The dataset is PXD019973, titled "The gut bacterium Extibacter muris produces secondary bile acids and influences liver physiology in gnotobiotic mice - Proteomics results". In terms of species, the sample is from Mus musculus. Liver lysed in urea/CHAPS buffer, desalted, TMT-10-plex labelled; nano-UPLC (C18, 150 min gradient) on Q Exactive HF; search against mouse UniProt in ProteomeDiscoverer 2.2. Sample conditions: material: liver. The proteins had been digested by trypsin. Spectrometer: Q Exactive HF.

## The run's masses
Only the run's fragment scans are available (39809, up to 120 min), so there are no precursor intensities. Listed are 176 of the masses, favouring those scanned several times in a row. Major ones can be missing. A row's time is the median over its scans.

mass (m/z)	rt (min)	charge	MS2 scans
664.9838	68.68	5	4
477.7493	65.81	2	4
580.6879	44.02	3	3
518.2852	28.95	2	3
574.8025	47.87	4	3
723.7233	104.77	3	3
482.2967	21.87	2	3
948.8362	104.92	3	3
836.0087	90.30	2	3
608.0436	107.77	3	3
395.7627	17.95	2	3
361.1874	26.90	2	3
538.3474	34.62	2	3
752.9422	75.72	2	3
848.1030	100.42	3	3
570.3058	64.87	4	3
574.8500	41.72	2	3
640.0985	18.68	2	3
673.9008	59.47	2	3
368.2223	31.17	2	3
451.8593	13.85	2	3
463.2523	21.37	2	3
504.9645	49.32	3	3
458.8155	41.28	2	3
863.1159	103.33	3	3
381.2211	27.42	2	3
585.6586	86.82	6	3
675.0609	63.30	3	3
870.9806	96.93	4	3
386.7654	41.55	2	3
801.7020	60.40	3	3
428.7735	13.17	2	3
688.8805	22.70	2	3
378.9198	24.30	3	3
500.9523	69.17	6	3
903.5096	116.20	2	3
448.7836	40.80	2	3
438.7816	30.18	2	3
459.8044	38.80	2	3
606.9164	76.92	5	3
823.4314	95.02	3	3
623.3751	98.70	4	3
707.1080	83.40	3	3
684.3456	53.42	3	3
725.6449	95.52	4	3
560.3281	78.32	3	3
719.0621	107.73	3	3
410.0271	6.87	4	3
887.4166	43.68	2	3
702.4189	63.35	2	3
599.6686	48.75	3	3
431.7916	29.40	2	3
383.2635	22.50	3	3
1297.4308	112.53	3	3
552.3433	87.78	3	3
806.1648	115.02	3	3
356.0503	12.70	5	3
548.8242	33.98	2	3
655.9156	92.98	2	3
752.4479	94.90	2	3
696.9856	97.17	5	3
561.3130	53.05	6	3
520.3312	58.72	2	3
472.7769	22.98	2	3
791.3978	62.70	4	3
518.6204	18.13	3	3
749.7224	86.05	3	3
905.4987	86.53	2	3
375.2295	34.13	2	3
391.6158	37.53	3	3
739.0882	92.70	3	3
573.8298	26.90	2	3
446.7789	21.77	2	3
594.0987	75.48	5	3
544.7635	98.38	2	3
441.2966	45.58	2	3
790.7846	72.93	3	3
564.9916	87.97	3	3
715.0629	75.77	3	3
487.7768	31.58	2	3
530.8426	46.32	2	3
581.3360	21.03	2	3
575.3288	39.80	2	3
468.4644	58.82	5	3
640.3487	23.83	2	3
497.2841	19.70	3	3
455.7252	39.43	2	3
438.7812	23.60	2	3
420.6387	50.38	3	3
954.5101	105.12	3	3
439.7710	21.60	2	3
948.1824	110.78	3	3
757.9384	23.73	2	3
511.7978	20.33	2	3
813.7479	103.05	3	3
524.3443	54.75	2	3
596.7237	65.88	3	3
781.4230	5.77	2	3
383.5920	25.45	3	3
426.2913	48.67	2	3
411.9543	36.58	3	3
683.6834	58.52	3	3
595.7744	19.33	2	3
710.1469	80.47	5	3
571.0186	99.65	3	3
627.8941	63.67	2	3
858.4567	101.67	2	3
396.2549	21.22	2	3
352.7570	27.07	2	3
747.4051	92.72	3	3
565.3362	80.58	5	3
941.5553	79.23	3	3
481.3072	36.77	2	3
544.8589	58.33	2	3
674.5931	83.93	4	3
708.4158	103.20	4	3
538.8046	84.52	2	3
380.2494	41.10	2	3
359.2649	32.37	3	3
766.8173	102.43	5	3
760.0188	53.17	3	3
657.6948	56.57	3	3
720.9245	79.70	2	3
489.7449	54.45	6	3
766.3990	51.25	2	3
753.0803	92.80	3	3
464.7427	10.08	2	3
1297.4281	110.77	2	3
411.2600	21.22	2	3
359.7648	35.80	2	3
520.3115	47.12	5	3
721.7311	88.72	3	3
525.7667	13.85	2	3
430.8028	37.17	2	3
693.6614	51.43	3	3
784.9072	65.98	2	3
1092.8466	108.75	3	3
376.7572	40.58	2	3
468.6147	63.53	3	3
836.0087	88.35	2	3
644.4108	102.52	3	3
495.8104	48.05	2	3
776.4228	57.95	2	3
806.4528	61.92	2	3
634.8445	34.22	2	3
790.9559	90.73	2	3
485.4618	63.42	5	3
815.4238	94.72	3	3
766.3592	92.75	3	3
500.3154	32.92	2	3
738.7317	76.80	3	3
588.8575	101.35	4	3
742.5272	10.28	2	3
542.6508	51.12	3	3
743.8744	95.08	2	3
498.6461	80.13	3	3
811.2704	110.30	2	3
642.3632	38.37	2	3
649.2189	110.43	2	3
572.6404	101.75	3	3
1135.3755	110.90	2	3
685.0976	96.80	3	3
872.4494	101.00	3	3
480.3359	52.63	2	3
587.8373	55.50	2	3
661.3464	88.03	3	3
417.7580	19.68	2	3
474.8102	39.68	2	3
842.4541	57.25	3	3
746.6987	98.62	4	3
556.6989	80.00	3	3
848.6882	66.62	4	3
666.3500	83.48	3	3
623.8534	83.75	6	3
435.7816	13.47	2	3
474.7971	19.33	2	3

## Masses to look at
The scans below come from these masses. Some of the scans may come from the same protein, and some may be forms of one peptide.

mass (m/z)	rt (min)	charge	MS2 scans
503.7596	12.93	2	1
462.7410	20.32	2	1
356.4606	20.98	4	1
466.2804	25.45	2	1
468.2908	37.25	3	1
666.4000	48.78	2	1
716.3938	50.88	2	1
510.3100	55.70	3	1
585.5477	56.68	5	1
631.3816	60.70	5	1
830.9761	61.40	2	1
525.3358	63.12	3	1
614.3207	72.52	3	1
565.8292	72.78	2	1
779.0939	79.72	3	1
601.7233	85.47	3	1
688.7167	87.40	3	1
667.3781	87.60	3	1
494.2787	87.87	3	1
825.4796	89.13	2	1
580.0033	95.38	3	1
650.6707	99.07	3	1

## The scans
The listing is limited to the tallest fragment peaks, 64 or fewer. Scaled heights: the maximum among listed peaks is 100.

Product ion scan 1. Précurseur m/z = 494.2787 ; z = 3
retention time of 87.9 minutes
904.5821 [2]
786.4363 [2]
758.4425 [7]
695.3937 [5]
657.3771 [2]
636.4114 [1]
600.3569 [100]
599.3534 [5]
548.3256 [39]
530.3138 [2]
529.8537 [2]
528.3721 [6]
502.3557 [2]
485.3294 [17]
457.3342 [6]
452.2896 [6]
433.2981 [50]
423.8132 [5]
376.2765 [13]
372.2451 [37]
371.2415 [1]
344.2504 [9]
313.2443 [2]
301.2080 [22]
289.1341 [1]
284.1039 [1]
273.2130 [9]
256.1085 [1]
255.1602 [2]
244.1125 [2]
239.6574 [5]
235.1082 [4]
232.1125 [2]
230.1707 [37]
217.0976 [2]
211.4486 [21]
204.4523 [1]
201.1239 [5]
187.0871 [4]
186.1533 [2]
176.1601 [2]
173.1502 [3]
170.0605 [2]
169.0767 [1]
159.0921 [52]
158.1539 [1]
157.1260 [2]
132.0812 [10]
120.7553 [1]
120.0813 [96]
Interpreted peaks: 120.08 is Imm-F, 159.09 is Imm-W, 230.17 is tag ion, 273.21 is a1, 301.21 is b1, 344.25 is a2, 372.25 is b2, 376.28 is y1, 433.30 is y2, 457.33 is a3, 485.33 is b3, 530.31 is y3-H2O, 548.33 is y3, 600.36 is b4, 695.39 is y4, 758.44 is a5, 786.44 is b5
Possible peptides:
1) [TMT6plex]-AAIDWFDGK[TMT6plex] [firm, 99%]

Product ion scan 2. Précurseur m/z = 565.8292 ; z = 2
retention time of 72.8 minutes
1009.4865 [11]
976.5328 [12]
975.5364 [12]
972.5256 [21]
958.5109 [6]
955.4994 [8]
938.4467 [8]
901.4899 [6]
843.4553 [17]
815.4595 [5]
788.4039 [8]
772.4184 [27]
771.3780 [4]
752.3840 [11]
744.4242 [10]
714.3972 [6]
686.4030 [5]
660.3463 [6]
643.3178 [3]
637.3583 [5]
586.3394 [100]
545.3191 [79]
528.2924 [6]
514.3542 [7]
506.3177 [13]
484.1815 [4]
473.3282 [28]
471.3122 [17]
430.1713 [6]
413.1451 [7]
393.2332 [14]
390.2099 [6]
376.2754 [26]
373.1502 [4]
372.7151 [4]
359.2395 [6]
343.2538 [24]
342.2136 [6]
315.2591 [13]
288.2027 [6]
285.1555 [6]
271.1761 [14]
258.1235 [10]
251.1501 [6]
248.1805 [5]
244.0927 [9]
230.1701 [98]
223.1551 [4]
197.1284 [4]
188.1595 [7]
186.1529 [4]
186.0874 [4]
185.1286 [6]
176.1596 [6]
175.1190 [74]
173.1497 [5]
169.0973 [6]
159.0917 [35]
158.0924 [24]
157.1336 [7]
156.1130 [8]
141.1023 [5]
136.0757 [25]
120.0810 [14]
Interpreted peaks: 157.13 is AL-CO internal, 158.09 is y1-NH3, 159.09 is Imm-W, 175.12 is y1, 185.13 is AL internal, 230.17 is tag ion, 244.09 is QD internal, 258.12 is WA internal, 271.18 is y2-NH3, 288.20 is y2, 315.26 is a1, 342.21 is y3-NH3, 343.25 is b1, 359.24 is y3, 373.15 is DWA internal, 430.17 is QDW internal, 471.31 is b2, 528.29 is y4-NH3, 545.32 is y4, 586.34 is b3, 643.32 is y5-NH3, 660.35 is y5, 744.42 is a4, 771.38 is y6-NH3, 772.42 is b4, 788.40 is y6, 815.46 is a5, 843.46 is b5
Possible peptides:
1) [TMT6plex]-LQDWALR [firm, 99%]

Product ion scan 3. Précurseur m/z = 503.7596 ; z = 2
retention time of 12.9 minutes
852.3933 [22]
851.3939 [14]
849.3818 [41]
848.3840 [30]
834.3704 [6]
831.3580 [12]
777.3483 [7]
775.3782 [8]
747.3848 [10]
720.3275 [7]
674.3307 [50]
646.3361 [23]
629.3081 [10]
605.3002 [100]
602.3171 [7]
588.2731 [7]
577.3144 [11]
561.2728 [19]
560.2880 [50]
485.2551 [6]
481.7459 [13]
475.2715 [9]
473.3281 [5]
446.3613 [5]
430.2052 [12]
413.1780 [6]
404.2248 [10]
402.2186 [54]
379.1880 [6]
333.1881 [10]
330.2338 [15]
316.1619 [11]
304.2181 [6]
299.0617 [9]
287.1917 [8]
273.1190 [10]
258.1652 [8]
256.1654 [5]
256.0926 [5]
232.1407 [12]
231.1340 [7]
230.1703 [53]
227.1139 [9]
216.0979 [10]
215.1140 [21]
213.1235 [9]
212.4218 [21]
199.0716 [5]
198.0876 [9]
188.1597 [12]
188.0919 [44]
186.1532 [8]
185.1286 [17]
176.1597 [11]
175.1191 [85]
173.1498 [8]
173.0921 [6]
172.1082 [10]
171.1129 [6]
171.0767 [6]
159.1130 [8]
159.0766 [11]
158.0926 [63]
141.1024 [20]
Interpreted peaks: 158.09 is y1-NH3, 159.08 is TG internal, 175.12 is y1, 198.09 is NT-H2O internal, 215.11 is y2-NH3, 216.10 is NT internal, 230.17 is tag ion, 232.14 is y2, 273.12 is TGN internal, 287.19 is b1, 316.16 is y3-NH3, 333.19 is y3, 402.22 is b2, 430.21 is y4-NH3, 475.27 is a3, 485.26 is b3-H2O, 560.29 is b4, 588.27 is y6-NH3, 605.30 is y6, 646.34 is a5, 674.33 is b5, 720.33 is y7, 747.38 is a6, 775.38 is b6
Possible peptides:
1) [TMT6plex]-GDTGNTGR [firm, 99%]

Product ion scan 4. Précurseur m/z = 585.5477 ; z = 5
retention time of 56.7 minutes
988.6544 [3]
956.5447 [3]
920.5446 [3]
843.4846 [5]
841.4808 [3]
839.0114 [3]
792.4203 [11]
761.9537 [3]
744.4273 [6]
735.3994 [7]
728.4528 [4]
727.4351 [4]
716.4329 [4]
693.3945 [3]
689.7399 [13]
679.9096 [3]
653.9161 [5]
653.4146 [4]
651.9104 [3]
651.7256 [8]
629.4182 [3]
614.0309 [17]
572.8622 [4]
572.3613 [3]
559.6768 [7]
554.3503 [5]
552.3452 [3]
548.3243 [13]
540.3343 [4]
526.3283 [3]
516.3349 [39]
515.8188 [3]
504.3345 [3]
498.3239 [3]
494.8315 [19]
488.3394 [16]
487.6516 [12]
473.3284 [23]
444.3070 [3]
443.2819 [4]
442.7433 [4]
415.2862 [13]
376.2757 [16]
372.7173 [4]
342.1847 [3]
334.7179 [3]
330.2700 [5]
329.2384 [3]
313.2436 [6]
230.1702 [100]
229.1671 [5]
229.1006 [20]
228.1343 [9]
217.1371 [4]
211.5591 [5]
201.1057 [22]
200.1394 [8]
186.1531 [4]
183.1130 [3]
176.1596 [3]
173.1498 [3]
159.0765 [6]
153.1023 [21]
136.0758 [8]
Interpreted peaks: 136.08 is Imm-Y, 159.08 is b2, 230.17 is tag ion, 342.18 is PMI internal, 372.72 is b5++, 376.28 is y1, 444.31 is y4++, 473.33 is y2, 487.65 is y7+++, 488.34 is a3, 494.83 is y5++, 498.32 is b3-H2O, 516.33 is b3, 552.35 is y6++, 559.68 is y9+++, 614.03 is y10+++, 651.73 is y11+++, 689.74 is y12+++, 716.43 is a5, 727.44 is y13+++, 744.43 is b5, 839.01 is y9++, 920.54 is y10++, 988.65 is y5
Possible peptides:
1) TGK[TMT6plex]PMINLYTDK[TMT6plex]DTGK[TMT6plex]PK[TMT6plex] [firm, 99%]

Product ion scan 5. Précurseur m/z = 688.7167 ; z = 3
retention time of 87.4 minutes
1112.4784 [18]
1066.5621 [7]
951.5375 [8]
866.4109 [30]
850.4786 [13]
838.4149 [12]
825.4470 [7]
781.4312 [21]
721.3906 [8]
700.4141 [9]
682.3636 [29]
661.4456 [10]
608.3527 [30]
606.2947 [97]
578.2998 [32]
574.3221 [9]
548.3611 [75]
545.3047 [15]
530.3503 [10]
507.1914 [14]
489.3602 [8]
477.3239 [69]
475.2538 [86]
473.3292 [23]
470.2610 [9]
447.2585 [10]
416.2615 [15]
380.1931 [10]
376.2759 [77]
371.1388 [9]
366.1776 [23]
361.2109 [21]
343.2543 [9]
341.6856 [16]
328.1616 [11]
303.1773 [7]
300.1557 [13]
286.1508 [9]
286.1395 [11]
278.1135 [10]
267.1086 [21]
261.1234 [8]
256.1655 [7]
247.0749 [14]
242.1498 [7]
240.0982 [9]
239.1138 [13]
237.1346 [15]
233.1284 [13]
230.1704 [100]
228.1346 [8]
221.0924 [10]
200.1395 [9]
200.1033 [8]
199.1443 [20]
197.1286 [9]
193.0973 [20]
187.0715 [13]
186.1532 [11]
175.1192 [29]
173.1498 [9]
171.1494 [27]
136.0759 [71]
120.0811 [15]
Interpreted peaks: 136.08 is Imm-Y, 171.15 is a2, 199.14 is b2, 230.17 is tag ion, 256.17 is b3, 286.14 is VGE internal, 300.16 is GEL internal, 328.16 is AQQ internal, 376.28 is y1, 477.32 is y2, 530.35 is y3-H2O, 548.36 is y3, 661.45 is y4, 825.45 is b8
Possible peptides:
1) VVGELAQQMIGYNLATK[TMT6plex] [good, 90%]

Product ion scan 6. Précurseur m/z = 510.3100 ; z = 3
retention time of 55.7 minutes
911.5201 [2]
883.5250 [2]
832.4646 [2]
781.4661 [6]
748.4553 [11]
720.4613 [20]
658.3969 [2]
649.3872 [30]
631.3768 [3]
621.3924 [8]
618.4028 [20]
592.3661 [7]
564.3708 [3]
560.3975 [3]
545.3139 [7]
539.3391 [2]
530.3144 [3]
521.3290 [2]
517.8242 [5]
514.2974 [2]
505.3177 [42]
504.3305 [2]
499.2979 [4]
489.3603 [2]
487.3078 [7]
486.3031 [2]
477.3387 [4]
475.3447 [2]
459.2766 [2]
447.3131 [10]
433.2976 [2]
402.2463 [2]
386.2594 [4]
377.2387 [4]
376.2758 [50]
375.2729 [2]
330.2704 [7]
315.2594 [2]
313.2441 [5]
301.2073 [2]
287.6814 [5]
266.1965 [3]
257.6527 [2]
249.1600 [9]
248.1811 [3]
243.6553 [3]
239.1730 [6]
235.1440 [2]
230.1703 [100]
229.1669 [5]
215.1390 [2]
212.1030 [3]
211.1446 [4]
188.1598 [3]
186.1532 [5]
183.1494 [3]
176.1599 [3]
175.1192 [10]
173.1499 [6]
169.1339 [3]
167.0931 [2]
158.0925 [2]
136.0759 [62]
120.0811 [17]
Interpreted peaks: 120.08 is Imm-F, 136.08 is Imm-Y, 230.17 is tag ion, 287.68 is b3-H2O++, 330.27 is a1, 376.28 is y1, 477.34 is a2, 487.31 is y2-H2O, 505.32 is y2, 564.37 is a3, 592.37 is b3, 618.40 is y3, 621.39 is a4, 631.38 is b4-H2O, 649.39 is b4, 720.46 is a5, 748.46 is b5, 781.47 is y4, 883.53 is a6, 911.52 is b6
Possible peptides:
1) K[TMT6plex]FSGVYLEK[TMT6plex] [fair, 75%]
2) [TMT6plex]-KFSGVYLEK[TMT6plex] [speculative, 15%]
The peaks do not settle the modification site.

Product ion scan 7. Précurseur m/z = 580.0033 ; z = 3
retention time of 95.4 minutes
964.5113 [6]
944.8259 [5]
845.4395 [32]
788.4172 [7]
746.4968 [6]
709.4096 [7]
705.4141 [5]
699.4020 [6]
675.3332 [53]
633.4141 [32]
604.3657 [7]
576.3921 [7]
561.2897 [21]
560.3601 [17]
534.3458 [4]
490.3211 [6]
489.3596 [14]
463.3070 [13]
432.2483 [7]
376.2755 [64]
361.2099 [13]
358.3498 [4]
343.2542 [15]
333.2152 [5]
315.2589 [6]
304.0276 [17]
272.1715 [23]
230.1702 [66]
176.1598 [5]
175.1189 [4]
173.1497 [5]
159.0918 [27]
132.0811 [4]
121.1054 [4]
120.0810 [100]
Interpreted peaks: 120.08 is Imm-F, 230.17 is tag ion, 333.22 is a1, 361.21 is b1, 376.28 is y1, 432.25 is b2, 489.36 is y2, 561.29 is b3, 576.39 is y3, 633.41 is y4, 675.33 is b4, 746.50 is y5, 788.42 is b5, 845.44 is b6
Possible peptides:
1) [TMT6plex]-MAENLGFLGSLK[TMT6plex] [firm, 99%]

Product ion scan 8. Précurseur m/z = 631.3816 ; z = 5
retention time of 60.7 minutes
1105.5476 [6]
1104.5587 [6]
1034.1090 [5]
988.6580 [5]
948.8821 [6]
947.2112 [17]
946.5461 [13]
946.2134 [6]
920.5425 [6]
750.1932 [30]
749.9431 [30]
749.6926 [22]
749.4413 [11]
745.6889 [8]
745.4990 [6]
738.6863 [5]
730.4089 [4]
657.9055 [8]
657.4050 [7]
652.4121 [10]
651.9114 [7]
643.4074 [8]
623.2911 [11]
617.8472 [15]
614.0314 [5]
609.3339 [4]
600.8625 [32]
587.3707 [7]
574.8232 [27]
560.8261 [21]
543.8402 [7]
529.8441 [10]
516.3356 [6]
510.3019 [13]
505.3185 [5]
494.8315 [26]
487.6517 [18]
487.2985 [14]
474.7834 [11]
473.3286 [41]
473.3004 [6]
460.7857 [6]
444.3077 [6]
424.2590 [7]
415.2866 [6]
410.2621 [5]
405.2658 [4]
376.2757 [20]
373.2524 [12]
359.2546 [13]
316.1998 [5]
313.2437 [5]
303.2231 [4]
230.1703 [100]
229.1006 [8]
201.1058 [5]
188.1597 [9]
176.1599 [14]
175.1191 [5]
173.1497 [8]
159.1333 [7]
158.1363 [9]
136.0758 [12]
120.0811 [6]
Relative to scan 4, this peptide measures about 229.17 Da heavier. The peaks in common include scan 4's y1, y2, y4++, y5, y5++, y7+++, y10++ and y10+++. Moved by the same mass, divided by the ion's charge: scan 4's b3 to 745.50, b5++ to 487.30.
Interpreted peaks: 136.08 is Imm-Y, 230.17 is tag ion, 303.22 is a1, 373.25 is b3++, 376.28 is y1, 444.31 is y4++, 473.33 is y2, 487.30 is b5++, 487.65 is y7+++, 494.83 is y5++, 516.34 is TGK[TMT6plex] internal, 543.84 is b6++, 600.86 is b7++, 614.03 is y10+++, 657.41 is b8++, 657.91 is b8++ M+1, 745.50 is b3, 920.54 is y10++, 988.66 is y5, 1034.11 is y12++
Possible peptides:
1) [TMT6plex]-TGK[TMT6plex]PMINLYTDK[TMT6plex]DTGK[TMT6plex]PK[TMT6plex] [firm, 99%]

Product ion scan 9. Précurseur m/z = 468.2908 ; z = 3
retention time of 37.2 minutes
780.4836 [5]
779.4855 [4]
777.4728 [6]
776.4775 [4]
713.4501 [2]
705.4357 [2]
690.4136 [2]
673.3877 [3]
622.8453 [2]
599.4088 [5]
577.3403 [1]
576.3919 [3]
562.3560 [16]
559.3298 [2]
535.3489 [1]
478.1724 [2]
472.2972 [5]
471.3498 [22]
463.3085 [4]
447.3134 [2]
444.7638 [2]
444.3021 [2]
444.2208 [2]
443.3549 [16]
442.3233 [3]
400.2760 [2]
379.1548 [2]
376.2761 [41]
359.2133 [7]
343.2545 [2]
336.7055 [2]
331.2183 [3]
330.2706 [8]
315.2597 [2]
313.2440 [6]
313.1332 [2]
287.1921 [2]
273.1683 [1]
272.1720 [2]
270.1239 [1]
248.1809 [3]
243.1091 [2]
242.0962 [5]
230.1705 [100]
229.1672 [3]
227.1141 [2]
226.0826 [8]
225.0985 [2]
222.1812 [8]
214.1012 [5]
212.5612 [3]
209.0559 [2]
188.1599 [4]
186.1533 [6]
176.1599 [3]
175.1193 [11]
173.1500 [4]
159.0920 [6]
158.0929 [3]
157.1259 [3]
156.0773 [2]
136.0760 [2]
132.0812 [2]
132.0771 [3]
Interpreted peaks: 159.09 is Imm-W, 230.17 is tag ion, 273.17 is y2-NH3++, 330.27 is a1, 376.28 is y1, 443.35 is a2, 471.35 is b2, 562.36 is y2, 599.41 is b3, 673.39 is y3-NH3, 690.41 is y3, 713.45 is b4
Possible peptides:
1) K[TMT6plex]IQNQWK[TMT6plex] [fair, 70%]
2) anything else [speculative, 30%]

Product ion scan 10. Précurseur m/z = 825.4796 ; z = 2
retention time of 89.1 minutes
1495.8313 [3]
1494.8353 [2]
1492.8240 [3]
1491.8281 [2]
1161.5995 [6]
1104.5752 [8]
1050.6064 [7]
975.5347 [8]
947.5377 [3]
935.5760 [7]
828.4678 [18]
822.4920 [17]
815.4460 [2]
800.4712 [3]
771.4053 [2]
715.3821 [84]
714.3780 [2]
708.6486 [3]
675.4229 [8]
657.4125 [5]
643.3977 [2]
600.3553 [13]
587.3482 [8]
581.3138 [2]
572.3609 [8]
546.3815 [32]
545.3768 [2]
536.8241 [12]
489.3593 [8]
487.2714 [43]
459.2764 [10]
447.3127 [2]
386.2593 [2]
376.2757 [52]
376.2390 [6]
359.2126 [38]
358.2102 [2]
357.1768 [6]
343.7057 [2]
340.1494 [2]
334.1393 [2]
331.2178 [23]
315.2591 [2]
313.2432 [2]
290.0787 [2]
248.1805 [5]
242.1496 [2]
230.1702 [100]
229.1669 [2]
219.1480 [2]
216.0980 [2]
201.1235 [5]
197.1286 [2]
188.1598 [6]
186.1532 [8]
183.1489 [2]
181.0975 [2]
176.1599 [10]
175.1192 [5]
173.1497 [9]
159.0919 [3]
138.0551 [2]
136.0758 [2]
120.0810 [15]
Interpreted peaks: 120.08 is Imm-F, 230.17 is tag ion, 242.15 is QI internal, 331.22 is a1, 334.14 is FEG internal, 357.18 is QID internal, 359.21 is b1, 376.28 is y1, 459.28 is a2, 487.27 is b2, 489.36 is y2, 546.38 is y3, 572.36 is a3, 600.36 is b3, 657.41 is y4-H2O, 675.42 is y4, 715.38 is b4, 800.47 is a5, 822.49 is y5, 828.47 is b5, 935.58 is y6, 947.54 is a6, 975.53 is b6, 1050.61 is y7, 1104.58 is b7, 1161.60 is b8
Possible peptides:
1) [TMT6plex]-EQIDIFEGIK[TMT6plex] [firm, 99%]

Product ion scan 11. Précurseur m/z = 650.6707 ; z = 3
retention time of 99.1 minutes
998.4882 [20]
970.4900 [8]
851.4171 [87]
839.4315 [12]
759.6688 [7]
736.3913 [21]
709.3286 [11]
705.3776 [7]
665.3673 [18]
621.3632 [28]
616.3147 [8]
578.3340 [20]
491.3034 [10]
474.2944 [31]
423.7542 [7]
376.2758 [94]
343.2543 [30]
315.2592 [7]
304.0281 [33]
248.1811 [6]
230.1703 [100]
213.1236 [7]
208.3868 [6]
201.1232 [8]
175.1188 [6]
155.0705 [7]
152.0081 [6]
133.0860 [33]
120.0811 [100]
Interpreted peaks: 120.08 is Imm-F, 201.12 is LS internal, 230.17 is tag ion, 315.26 is a1, 343.25 is b1, 376.28 is y1, 474.29 is b2, 491.30 is y2, 578.33 is y3, 621.36 is b3, 665.37 is y4, 736.39 is b4, 839.43 is y6, 851.42 is b5, 970.49 is a6, 998.49 is b6
Possible peptides:
1) [TMT6plex]-LMFN[Deamidated]DFLSSSSDK[TMT6plex] [firm, 99%]

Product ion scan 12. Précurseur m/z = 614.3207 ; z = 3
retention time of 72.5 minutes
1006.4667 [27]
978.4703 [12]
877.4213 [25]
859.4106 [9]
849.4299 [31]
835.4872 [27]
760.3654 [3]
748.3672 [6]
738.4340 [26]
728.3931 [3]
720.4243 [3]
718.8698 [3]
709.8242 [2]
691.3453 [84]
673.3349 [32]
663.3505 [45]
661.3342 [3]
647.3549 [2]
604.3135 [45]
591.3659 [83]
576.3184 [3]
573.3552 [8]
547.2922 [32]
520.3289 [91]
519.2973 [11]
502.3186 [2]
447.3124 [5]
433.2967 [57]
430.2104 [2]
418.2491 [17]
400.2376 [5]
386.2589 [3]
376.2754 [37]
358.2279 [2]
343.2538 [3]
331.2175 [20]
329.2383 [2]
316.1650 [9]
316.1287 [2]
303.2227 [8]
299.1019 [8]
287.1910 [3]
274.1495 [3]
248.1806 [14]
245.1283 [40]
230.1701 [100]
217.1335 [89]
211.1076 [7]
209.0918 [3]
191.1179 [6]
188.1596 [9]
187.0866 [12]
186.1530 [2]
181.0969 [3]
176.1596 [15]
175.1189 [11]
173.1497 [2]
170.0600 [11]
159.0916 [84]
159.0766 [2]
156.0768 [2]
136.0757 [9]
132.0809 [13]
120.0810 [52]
Interpreted peaks: 120.08 is Imm-F, 159.08 is AS internal, 159.09 is Imm-W, 217.13 is PF-CO internal, 230.17 is tag ion, 245.13 is PF internal, 303.22 is a1, 316.13 is WE internal, 316.17 is PFA internal, 331.22 is b1, 376.28 is y1, 400.24 is b2-H2O, 418.25 is b2, 433.30 is y2, 502.32 is y3-H2O, 519.30 is a3, 520.33 is y3, 547.29 is b3, 573.36 is y4-H2O, 576.32 is a4, 591.37 is y4, 604.31 is b4, 663.35 is a5, 673.33 is b5-H2O, 691.35 is b5, 720.42 is y5-H2O, 738.43 is y5, 835.49 is y6, 849.43 is a6, 859.41 is b6-H2O, 877.42 is b6, 978.47 is a7, 1006.47 is b7
Possible peptides:
1) [TMT6plex]-TSEGSWEPFASGK[TMT6plex] [firm, 99%]

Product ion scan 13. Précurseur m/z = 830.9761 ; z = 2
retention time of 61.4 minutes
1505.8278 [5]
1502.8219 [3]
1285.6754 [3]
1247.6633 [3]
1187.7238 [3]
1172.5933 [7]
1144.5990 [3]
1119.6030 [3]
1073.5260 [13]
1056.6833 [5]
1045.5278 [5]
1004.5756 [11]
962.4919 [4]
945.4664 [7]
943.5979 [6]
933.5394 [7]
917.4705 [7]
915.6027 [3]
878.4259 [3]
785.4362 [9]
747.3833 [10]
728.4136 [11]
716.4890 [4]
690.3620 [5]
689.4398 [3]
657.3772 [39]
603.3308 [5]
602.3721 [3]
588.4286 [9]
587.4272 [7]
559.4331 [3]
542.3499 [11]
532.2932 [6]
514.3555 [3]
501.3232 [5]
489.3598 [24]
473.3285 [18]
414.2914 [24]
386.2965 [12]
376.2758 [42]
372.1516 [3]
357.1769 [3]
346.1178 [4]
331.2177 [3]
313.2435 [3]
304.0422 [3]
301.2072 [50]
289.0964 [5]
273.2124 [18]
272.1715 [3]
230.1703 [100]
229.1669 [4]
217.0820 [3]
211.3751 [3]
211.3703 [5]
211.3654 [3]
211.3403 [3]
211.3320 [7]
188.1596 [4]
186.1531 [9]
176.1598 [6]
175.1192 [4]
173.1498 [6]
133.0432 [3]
Interpreted peaks: 133.04 is Imm-C(cam), 230.17 is tag ion, 273.21 is a1, 289.10 is C[Carbamidomethyl]Q internal, 301.21 is b1, 346.12 is GC[Carbamidomethyl]Q internal, 357.18 is IQD internal, 372.15 is QDAG internal, 376.28 is y1, 386.30 is a2, 414.29 is b2, 489.36 is y2, 514.36 is a3, 542.35 is b3, 588.43 is y3, 657.38 is b4, 716.49 is y4, 728.41 is b5, 785.44 is b6, 917.47 is a7, 933.54 is y6, 945.47 is b7, 1004.58 is y7, 1045.53 is a8, 1073.53 is b8, 1119.60 is y8, 1144.60 is a9, 1172.59 is b9, 1247.66 is y9, 1285.68 is b10
Possible peptides:
1) [TMT6plex]-AIQDAGC[Carbamidomethyl]QVLK[TMT6plex] [firm, 99%]

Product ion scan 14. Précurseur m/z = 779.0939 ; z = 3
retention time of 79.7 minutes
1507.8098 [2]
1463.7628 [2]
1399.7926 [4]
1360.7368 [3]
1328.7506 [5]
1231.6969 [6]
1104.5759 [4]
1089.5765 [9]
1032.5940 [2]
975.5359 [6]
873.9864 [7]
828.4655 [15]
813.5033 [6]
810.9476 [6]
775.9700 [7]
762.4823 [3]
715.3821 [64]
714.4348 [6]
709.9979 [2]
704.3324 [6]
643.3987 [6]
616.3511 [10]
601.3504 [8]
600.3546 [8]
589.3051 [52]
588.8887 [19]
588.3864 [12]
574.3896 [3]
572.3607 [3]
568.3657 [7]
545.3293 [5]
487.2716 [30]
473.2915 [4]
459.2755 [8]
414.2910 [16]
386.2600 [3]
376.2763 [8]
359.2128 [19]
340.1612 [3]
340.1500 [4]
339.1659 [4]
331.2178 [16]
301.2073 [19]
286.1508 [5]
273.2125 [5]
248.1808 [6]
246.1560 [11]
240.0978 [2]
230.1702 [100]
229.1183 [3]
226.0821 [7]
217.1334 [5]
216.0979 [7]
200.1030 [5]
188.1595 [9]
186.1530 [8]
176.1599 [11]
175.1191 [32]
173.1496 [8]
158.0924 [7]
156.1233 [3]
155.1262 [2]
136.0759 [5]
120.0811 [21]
Compared with scan 10, the neutral mass is about 685.32 Da heavier. The peaks in common include that scan's b1, b2, b3, b4, b5, b6 and b7. Shifted by that mass: that scan's y3 to 1231.70 (y9 here), y4 to 1360.74 (y10 here), y5 to 1507.81 (y11 here).
Interpreted peaks: 120.08 is Imm-F, 158.09 is y1-NH3, 175.12 is y1, 200.10 is QA internal, 216.10 is SQ internal, 229.12 is ID internal, 230.17 is tag ion, 286.15 is y2-NH3, 331.22 is a1, 359.21 is b1, 459.28 is a2, 473.29 is K[TMT6plex]D internal, 487.27 is b2, 572.36 is a3, 589.31 is y5, 600.35 is b3, 616.35 is y9++, 643.40 is GIK[TMT6plex]D internal, 704.33 is y6, 715.38 is b4, 810.95 is y12++, 828.47 is b5, 873.99 is b11++, 975.54 is b6, 1104.58 is b7, 1231.70 is y9, 1360.74 is y10, 1507.81 is y11
Possible peptides:
1) [TMT6plex]-EQIDIFEGIK[TMT6plex]DSQAQR [firm, 99%]

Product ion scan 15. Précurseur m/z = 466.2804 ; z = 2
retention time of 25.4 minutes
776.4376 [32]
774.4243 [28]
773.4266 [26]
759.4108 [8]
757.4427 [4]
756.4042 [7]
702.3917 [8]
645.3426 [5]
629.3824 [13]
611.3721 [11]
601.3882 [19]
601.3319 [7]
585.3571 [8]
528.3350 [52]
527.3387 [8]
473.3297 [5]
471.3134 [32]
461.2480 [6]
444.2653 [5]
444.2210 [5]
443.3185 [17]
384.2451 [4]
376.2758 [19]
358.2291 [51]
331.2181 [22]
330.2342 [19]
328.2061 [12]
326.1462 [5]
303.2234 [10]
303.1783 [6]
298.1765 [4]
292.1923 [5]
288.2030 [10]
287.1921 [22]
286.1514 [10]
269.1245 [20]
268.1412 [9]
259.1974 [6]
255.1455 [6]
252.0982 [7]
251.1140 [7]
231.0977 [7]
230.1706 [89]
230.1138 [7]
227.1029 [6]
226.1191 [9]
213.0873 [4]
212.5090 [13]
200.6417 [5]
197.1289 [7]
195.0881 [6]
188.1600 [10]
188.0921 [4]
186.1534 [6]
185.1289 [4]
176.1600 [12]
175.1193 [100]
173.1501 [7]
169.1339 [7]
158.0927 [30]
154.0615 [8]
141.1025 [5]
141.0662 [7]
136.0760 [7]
Interpreted peaks: 158.09 is y1-NH3, 175.12 is y1, 185.13 is AL internal, 230.11 is TQ internal, 230.17 is tag ion, 259.20 is a1, 286.15 is y2-NH3, 287.19 is b1, 303.18 is y2, 330.23 is a2, 358.23 is b2, 443.32 is a3, 444.22 is y4-NH3, 461.25 is y4, 471.31 is b3, 528.34 is b4, 601.39 is a5, 611.37 is b5-H2O, 629.38 is b5, 757.44 is b6
Possible peptides:
1) [TMT6plex]-GALGTQR [firm, 98%]

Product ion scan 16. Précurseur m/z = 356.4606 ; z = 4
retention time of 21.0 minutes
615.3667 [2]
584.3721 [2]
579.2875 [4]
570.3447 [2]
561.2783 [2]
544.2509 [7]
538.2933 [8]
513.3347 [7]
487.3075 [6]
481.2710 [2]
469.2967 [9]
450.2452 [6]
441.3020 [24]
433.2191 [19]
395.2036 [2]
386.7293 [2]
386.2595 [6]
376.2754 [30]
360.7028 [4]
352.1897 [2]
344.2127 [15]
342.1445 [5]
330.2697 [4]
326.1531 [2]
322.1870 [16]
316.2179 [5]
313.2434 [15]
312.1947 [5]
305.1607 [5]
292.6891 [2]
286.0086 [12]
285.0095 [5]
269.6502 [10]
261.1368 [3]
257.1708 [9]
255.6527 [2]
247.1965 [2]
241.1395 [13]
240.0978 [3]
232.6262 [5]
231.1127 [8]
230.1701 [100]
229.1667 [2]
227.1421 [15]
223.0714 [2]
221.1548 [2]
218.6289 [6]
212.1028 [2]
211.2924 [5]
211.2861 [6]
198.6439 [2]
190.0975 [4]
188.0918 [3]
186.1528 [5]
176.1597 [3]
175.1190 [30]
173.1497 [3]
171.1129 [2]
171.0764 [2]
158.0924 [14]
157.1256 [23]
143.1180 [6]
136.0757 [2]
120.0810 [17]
Interpreted peaks: 230.17 is tag ion, 232.63 is b2-NH3++, 241.14 is b2++, 257.17 is y2++, 261.14 is b3-NH3++, 269.65 is b3++, 292.69 is y3++, 316.22 is a1, 344.21 is b1, 360.70 is b5-H2O++, 376.28 is y1, 386.73 is y5++, 395.20 is HGIS internal, 481.27 is b2, 513.33 is y2, 538.29 is b3, 584.37 is y3
Possible peptides:
1) [TMT6plex]-NHGISTAHK[TMT6plex] [firm, 99%]

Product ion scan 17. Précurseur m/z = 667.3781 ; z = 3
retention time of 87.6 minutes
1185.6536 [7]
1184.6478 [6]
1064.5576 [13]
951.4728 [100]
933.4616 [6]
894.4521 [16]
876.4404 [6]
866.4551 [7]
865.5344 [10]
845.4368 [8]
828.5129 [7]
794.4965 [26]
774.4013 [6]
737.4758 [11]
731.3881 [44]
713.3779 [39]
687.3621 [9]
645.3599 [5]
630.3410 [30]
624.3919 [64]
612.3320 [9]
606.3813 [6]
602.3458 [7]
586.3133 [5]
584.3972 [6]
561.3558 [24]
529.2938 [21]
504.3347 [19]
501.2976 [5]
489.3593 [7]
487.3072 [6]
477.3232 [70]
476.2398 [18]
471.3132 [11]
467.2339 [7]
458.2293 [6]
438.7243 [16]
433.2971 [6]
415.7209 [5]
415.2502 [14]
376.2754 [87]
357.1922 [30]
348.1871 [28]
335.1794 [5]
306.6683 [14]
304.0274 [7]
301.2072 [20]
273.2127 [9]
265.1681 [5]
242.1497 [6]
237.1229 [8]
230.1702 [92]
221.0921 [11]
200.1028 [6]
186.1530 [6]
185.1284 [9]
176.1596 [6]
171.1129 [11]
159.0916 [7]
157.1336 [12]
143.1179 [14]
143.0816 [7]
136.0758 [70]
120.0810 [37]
Interpreted peaks: 120.08 is Imm-F, 136.08 is Imm-Y, 143.08 is AA internal, 143.12 is GL-CO internal, 157.13 is LA-CO internal, 171.11 is GL internal, 185.13 is LA internal, 200.10 is AAG internal, 221.09 is YG internal, 230.17 is tag ion, 242.15 is GLA internal, 273.21 is a1, 301.21 is b1, 376.28 is y1, 415.25 is b2, 477.32 is y2, 501.30 is a3, 529.29 is b3, 602.35 is a4, 606.38 is y3-H2O, 612.33 is b4-H2O, 624.39 is y3, 630.34 is b4, 713.38 is b5-H2O, 731.39 is b5, 737.48 is y4, 794.50 is y5, 865.53 is y6, 866.46 is a6, 876.44 is b6-H2O, 894.45 is b6, 933.46 is b7-H2O, 951.47 is b7, 1064.56 is b8
Possible peptides:
1) [TMT6plex]-ANNTTYGLAAGLFTK[TMT6plex] [firm, 99%]

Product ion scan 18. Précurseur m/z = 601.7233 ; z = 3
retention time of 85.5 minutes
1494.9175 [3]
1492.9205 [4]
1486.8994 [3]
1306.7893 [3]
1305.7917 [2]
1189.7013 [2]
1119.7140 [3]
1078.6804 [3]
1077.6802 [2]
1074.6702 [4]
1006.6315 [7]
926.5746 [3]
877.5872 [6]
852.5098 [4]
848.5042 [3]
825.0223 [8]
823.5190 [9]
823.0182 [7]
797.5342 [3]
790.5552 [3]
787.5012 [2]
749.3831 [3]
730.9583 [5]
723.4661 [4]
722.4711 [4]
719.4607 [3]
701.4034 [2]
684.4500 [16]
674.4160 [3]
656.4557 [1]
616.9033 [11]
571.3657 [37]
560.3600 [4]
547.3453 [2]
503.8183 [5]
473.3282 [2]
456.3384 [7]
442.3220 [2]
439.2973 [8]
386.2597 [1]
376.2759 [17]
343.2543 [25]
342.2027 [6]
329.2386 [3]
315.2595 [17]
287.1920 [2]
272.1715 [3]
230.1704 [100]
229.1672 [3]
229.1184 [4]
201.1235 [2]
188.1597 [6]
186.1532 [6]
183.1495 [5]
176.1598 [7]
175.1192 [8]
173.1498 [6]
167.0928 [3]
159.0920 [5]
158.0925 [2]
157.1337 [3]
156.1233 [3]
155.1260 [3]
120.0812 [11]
Interpreted peaks: 230.17 is tag ion, 315.26 is a1, 342.20 is LDL internal, 343.25 is b1, 376.28 is y1, 439.30 is y4++, 456.34 is b2, 503.82 is y5++, 560.36 is y6++, 571.37 is b3, 616.90 is y7++, 656.46 is a4, 674.42 is y8++, 684.45 is b4, 730.96 is y9++, 790.56 is y3, 797.53 is b5, 877.59 is y4, 926.57 is b6, 1006.63 is y5, 1119.71 is y6
Possible peptides:
1) [TMT6plex]-ILDLIESGK[TMT6plex]K[TMT6plex] [firm, 99%]

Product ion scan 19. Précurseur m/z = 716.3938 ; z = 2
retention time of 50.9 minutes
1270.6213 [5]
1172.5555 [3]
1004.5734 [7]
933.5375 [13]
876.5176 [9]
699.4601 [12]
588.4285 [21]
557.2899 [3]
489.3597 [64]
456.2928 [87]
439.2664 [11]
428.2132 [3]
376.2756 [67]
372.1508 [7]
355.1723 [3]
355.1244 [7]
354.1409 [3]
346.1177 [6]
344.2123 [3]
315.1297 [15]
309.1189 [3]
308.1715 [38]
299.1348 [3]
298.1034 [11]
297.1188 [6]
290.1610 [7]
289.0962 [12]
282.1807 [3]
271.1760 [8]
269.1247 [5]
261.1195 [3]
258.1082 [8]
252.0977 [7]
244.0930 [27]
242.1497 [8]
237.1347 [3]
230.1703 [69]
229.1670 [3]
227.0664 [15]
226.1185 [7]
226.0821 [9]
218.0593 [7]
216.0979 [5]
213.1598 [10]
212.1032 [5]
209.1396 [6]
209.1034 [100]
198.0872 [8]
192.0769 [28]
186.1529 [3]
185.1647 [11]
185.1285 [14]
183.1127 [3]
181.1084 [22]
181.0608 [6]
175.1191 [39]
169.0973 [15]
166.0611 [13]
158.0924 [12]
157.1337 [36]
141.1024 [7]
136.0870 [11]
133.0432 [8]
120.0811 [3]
Relative to scan 13, this peptide measures about 229.16 Da lighter. The peaks in common include scan 13's y1, y2, y3, y6 and y7. Shifted by that mass: that scan's b2 to 185.13, b4 to 428.21.
Interpreted peaks: 133.04 is Imm-C(cam), 157.13 is a2, 185.13 is b2, 230.17 is tag ion, 244.09 is DAG internal, 289.10 is AGC[Carbamidomethyl] internal, 315.13 is QDA internal, 346.12 is GC[Carbamidomethyl]Q internal, 372.15 is QDAG internal, 376.28 is y1, 428.21 is b4, 489.36 is y2, 588.43 is y3, 699.46 is y4-NH3, 876.52 is y5, 933.54 is y6, 1004.57 is y7
Possible peptides:
1) AIQDAGC[Carbamidomethyl]QVLK[TMT6plex] [firm, 99%]

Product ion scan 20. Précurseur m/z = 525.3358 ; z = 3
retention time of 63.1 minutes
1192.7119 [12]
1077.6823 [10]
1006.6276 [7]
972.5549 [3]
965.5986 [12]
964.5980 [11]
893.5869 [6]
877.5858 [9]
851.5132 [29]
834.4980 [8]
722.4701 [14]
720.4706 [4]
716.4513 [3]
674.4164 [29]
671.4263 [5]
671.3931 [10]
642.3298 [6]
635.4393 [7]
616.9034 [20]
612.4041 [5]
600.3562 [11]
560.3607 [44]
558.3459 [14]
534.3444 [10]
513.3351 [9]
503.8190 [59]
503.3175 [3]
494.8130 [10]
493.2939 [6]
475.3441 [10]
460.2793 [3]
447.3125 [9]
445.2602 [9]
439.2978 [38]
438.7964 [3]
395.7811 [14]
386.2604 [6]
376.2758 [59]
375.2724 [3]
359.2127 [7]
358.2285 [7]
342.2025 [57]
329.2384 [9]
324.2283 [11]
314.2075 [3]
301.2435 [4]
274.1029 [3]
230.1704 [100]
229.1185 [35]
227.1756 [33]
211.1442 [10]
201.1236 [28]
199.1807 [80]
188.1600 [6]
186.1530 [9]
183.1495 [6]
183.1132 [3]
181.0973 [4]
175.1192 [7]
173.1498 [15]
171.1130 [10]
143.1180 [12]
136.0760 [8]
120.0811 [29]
Against scan 18, the neutral mass is about 229.16 Da lighter. Shared peaks include that scan's y1, y4, y4++, y5, y5++, y6++, y7++ and y8++. Moved by the same mass: scan 18's b2 to 227.18, b3 to 342.20.
Interpreted peaks: 199.18 is a2, 201.12 is LD-CO internal, 227.18 is b2, 229.12 is LD internal, 230.17 is tag ion, 274.10 is ESG internal, 314.21 is a3, 342.20 is b3, 376.28 is y1, 395.78 is y3++, 439.30 is y4++, 494.81 is y5-H2O++, 503.82 is y5++, 560.36 is y6++, 616.90 is y7++, 674.42 is y8++, 877.59 is y4, 1006.63 is y5
Possible peptides:
1) ILDLIESGK[TMT6plex]K[TMT6plex] [firm, 99%]

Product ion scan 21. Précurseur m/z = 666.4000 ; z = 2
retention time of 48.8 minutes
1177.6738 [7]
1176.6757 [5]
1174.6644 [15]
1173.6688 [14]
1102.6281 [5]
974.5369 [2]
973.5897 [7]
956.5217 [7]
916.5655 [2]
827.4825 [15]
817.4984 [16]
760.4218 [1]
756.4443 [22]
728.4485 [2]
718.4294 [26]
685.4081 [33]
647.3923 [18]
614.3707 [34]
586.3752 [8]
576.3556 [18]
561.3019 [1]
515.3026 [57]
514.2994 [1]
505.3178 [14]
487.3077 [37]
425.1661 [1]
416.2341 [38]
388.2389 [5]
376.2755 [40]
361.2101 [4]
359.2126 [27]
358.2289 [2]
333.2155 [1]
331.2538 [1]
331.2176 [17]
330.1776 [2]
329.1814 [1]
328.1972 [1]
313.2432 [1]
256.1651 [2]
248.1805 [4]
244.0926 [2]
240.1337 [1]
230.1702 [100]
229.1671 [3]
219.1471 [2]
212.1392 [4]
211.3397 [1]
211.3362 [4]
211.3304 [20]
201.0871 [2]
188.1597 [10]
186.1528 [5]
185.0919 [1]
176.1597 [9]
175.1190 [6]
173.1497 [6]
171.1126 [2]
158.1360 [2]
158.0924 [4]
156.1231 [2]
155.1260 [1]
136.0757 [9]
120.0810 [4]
Interpreted peaks: 171.11 is VA internal, 201.09 is AE internal, 230.17 is tag ion, 256.17 is GVV internal, 331.22 is a1, 359.21 is b1, 376.28 is y1, 388.24 is a2, 416.23 is b2, 487.31 is a3, 505.32 is y2, 515.30 is b3, 576.36 is y3, 586.38 is a4, 614.37 is b4, 647.39 is y4, 685.41 is b5, 718.43 is y5, 728.45 is a6, 756.44 is b6, 817.50 is y6, 827.48 is b7, 916.57 is y7, 956.52 is b8, 973.59 is y8
Possible peptides:
1) [TMT6plex]-EGVVAAAEK[TMT6plex] [firm, 99%]

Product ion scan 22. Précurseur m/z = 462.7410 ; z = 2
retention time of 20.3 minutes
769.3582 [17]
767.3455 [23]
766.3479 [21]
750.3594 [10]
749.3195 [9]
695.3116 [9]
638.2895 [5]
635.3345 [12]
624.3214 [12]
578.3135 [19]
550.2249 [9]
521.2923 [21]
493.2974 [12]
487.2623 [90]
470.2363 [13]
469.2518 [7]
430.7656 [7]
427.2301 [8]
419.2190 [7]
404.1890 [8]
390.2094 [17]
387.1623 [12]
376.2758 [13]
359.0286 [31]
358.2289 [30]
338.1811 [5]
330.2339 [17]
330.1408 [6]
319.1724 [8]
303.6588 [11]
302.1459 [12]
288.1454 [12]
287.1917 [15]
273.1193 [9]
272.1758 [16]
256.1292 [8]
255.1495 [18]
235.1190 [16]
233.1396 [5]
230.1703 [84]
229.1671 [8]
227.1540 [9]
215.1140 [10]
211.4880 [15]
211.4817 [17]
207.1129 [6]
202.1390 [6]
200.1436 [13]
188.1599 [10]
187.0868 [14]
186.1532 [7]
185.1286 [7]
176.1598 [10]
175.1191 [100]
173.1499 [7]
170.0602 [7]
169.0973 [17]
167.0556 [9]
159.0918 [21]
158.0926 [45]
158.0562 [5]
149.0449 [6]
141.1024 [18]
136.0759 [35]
Interpreted peaks: 136.08 is Imm-Y, 158.09 is y1-NH3, 175.12 is y1, 230.17 is tag ion, 273.12 is y2-NH3, 287.19 is b1, 330.14 is y3-NH3, 330.23 is a2, 358.23 is b2, 387.16 is y4-NH3, 404.19 is y4, 493.30 is a3, 521.29 is b3, 550.22 is y5-NH3, 578.31 is b4, 635.33 is b5, 638.29 is y6, 750.36 is b6
Possible peptides:
1) [TMT6plex]-GAYGGDR [firm, 99%]

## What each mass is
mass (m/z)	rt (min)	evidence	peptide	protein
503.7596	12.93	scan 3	[TMT6plex]-GDTGNTGR	Col1a2
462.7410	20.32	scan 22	[TMT6plex]-GAYGGDR	Taf15
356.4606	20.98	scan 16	[TMT6plex]-NHGISTAHK[TMT6plex]	Acp1
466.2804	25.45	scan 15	[TMT6plex]-GALGTQR	Akr1c13 (or a close relative)
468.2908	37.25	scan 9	K[TMT6plex]IQNQWK[TMT6plex] (uncertain)	Hmgcs2, if the peptide is right
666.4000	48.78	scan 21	[TMT6plex]-EGVVAAAEK[TMT6plex]	Snca (or a close relative)
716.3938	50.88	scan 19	AIQDAGC[Carbamidomethyl]QVLK[TMT6plex]	Inmt
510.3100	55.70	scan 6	K[TMT6plex]FSGVYLEK[TMT6plex] (site uncertain)	Inmt
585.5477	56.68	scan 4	TGK[TMT6plex]PMINLYTDK[TMT6plex]DTGK[TMT6plex]PK[TMT6plex]	Taf15
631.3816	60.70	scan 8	[TMT6plex]-TGK[TMT6plex]PMINLYTDK[TMT6plex]DTGK[TMT6plex]PK[TMT6plex]	Taf15
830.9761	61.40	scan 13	[TMT6plex]-AIQDAGC[Carbamidomethyl]QVLK[TMT6plex]	Inmt
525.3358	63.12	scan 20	ILDLIESGK[TMT6plex]K[TMT6plex]	Aldh1a1
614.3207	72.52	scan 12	[TMT6plex]-TSEGSWEPFASGK[TMT6plex]	Ttr
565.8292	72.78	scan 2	[TMT6plex]-LQDWALR	Gamt
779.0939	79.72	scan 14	[TMT6plex]-EQIDIFEGIK[TMT6plex]DSQAQR	Suclg2
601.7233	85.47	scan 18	[TMT6plex]-ILDLIESGK[TMT6plex]K[TMT6plex]	Aldh1a1
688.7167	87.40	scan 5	VVGELAQQMIGYNLATK[TMT6plex]	Suclg2
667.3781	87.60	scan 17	[TMT6plex]-ANNTTYGLAAGLFTK[TMT6plex]	Aldh1a1
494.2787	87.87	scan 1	[TMT6plex]-AAIDWFDGK[TMT6plex]	Taf15
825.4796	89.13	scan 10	[TMT6plex]-EQIDIFEGIK[TMT6plex]	Suclg2
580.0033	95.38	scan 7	[TMT6plex]-MAENLGFLGSLK[TMT6plex]	Suclg2
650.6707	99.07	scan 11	[TMT6plex]-LMFN[Deamidated]DFLSSSSDK[TMT6plex]	Hmgcs2

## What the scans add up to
- Scans 1, 4, 8 and 22: 3 peptides of TAF15 RNA polymerase II, TATA box binding protein (TBP)-associated factor (Taf15, Q8BQ46). These scans cover residues 264-281, 296-304 and 499-505 of its 557 residues.
- Scans 5, 7, 10 and 14: 4 peptides of Succinate--CoA ligase [GDP-forming] subunit beta, mitochondrial (Suclg2, Q9Z2I8). These scans cover residues 113-129 and 192-219 of its 433 residues.
- Scans 6, 13 and 19: 2 peptides of Indolethylamine N-methyltransferase (Inmt, P40936). These scans cover residues 211-219 and 225-235 of its 264 residues.
- Scans 17, 18 and 20: 2 peptides of Aldehyde dehydrogenase 1A1 (Aldh1a1, P24549). These scans cover residues 354-363 and 421-435 of its 501 residues.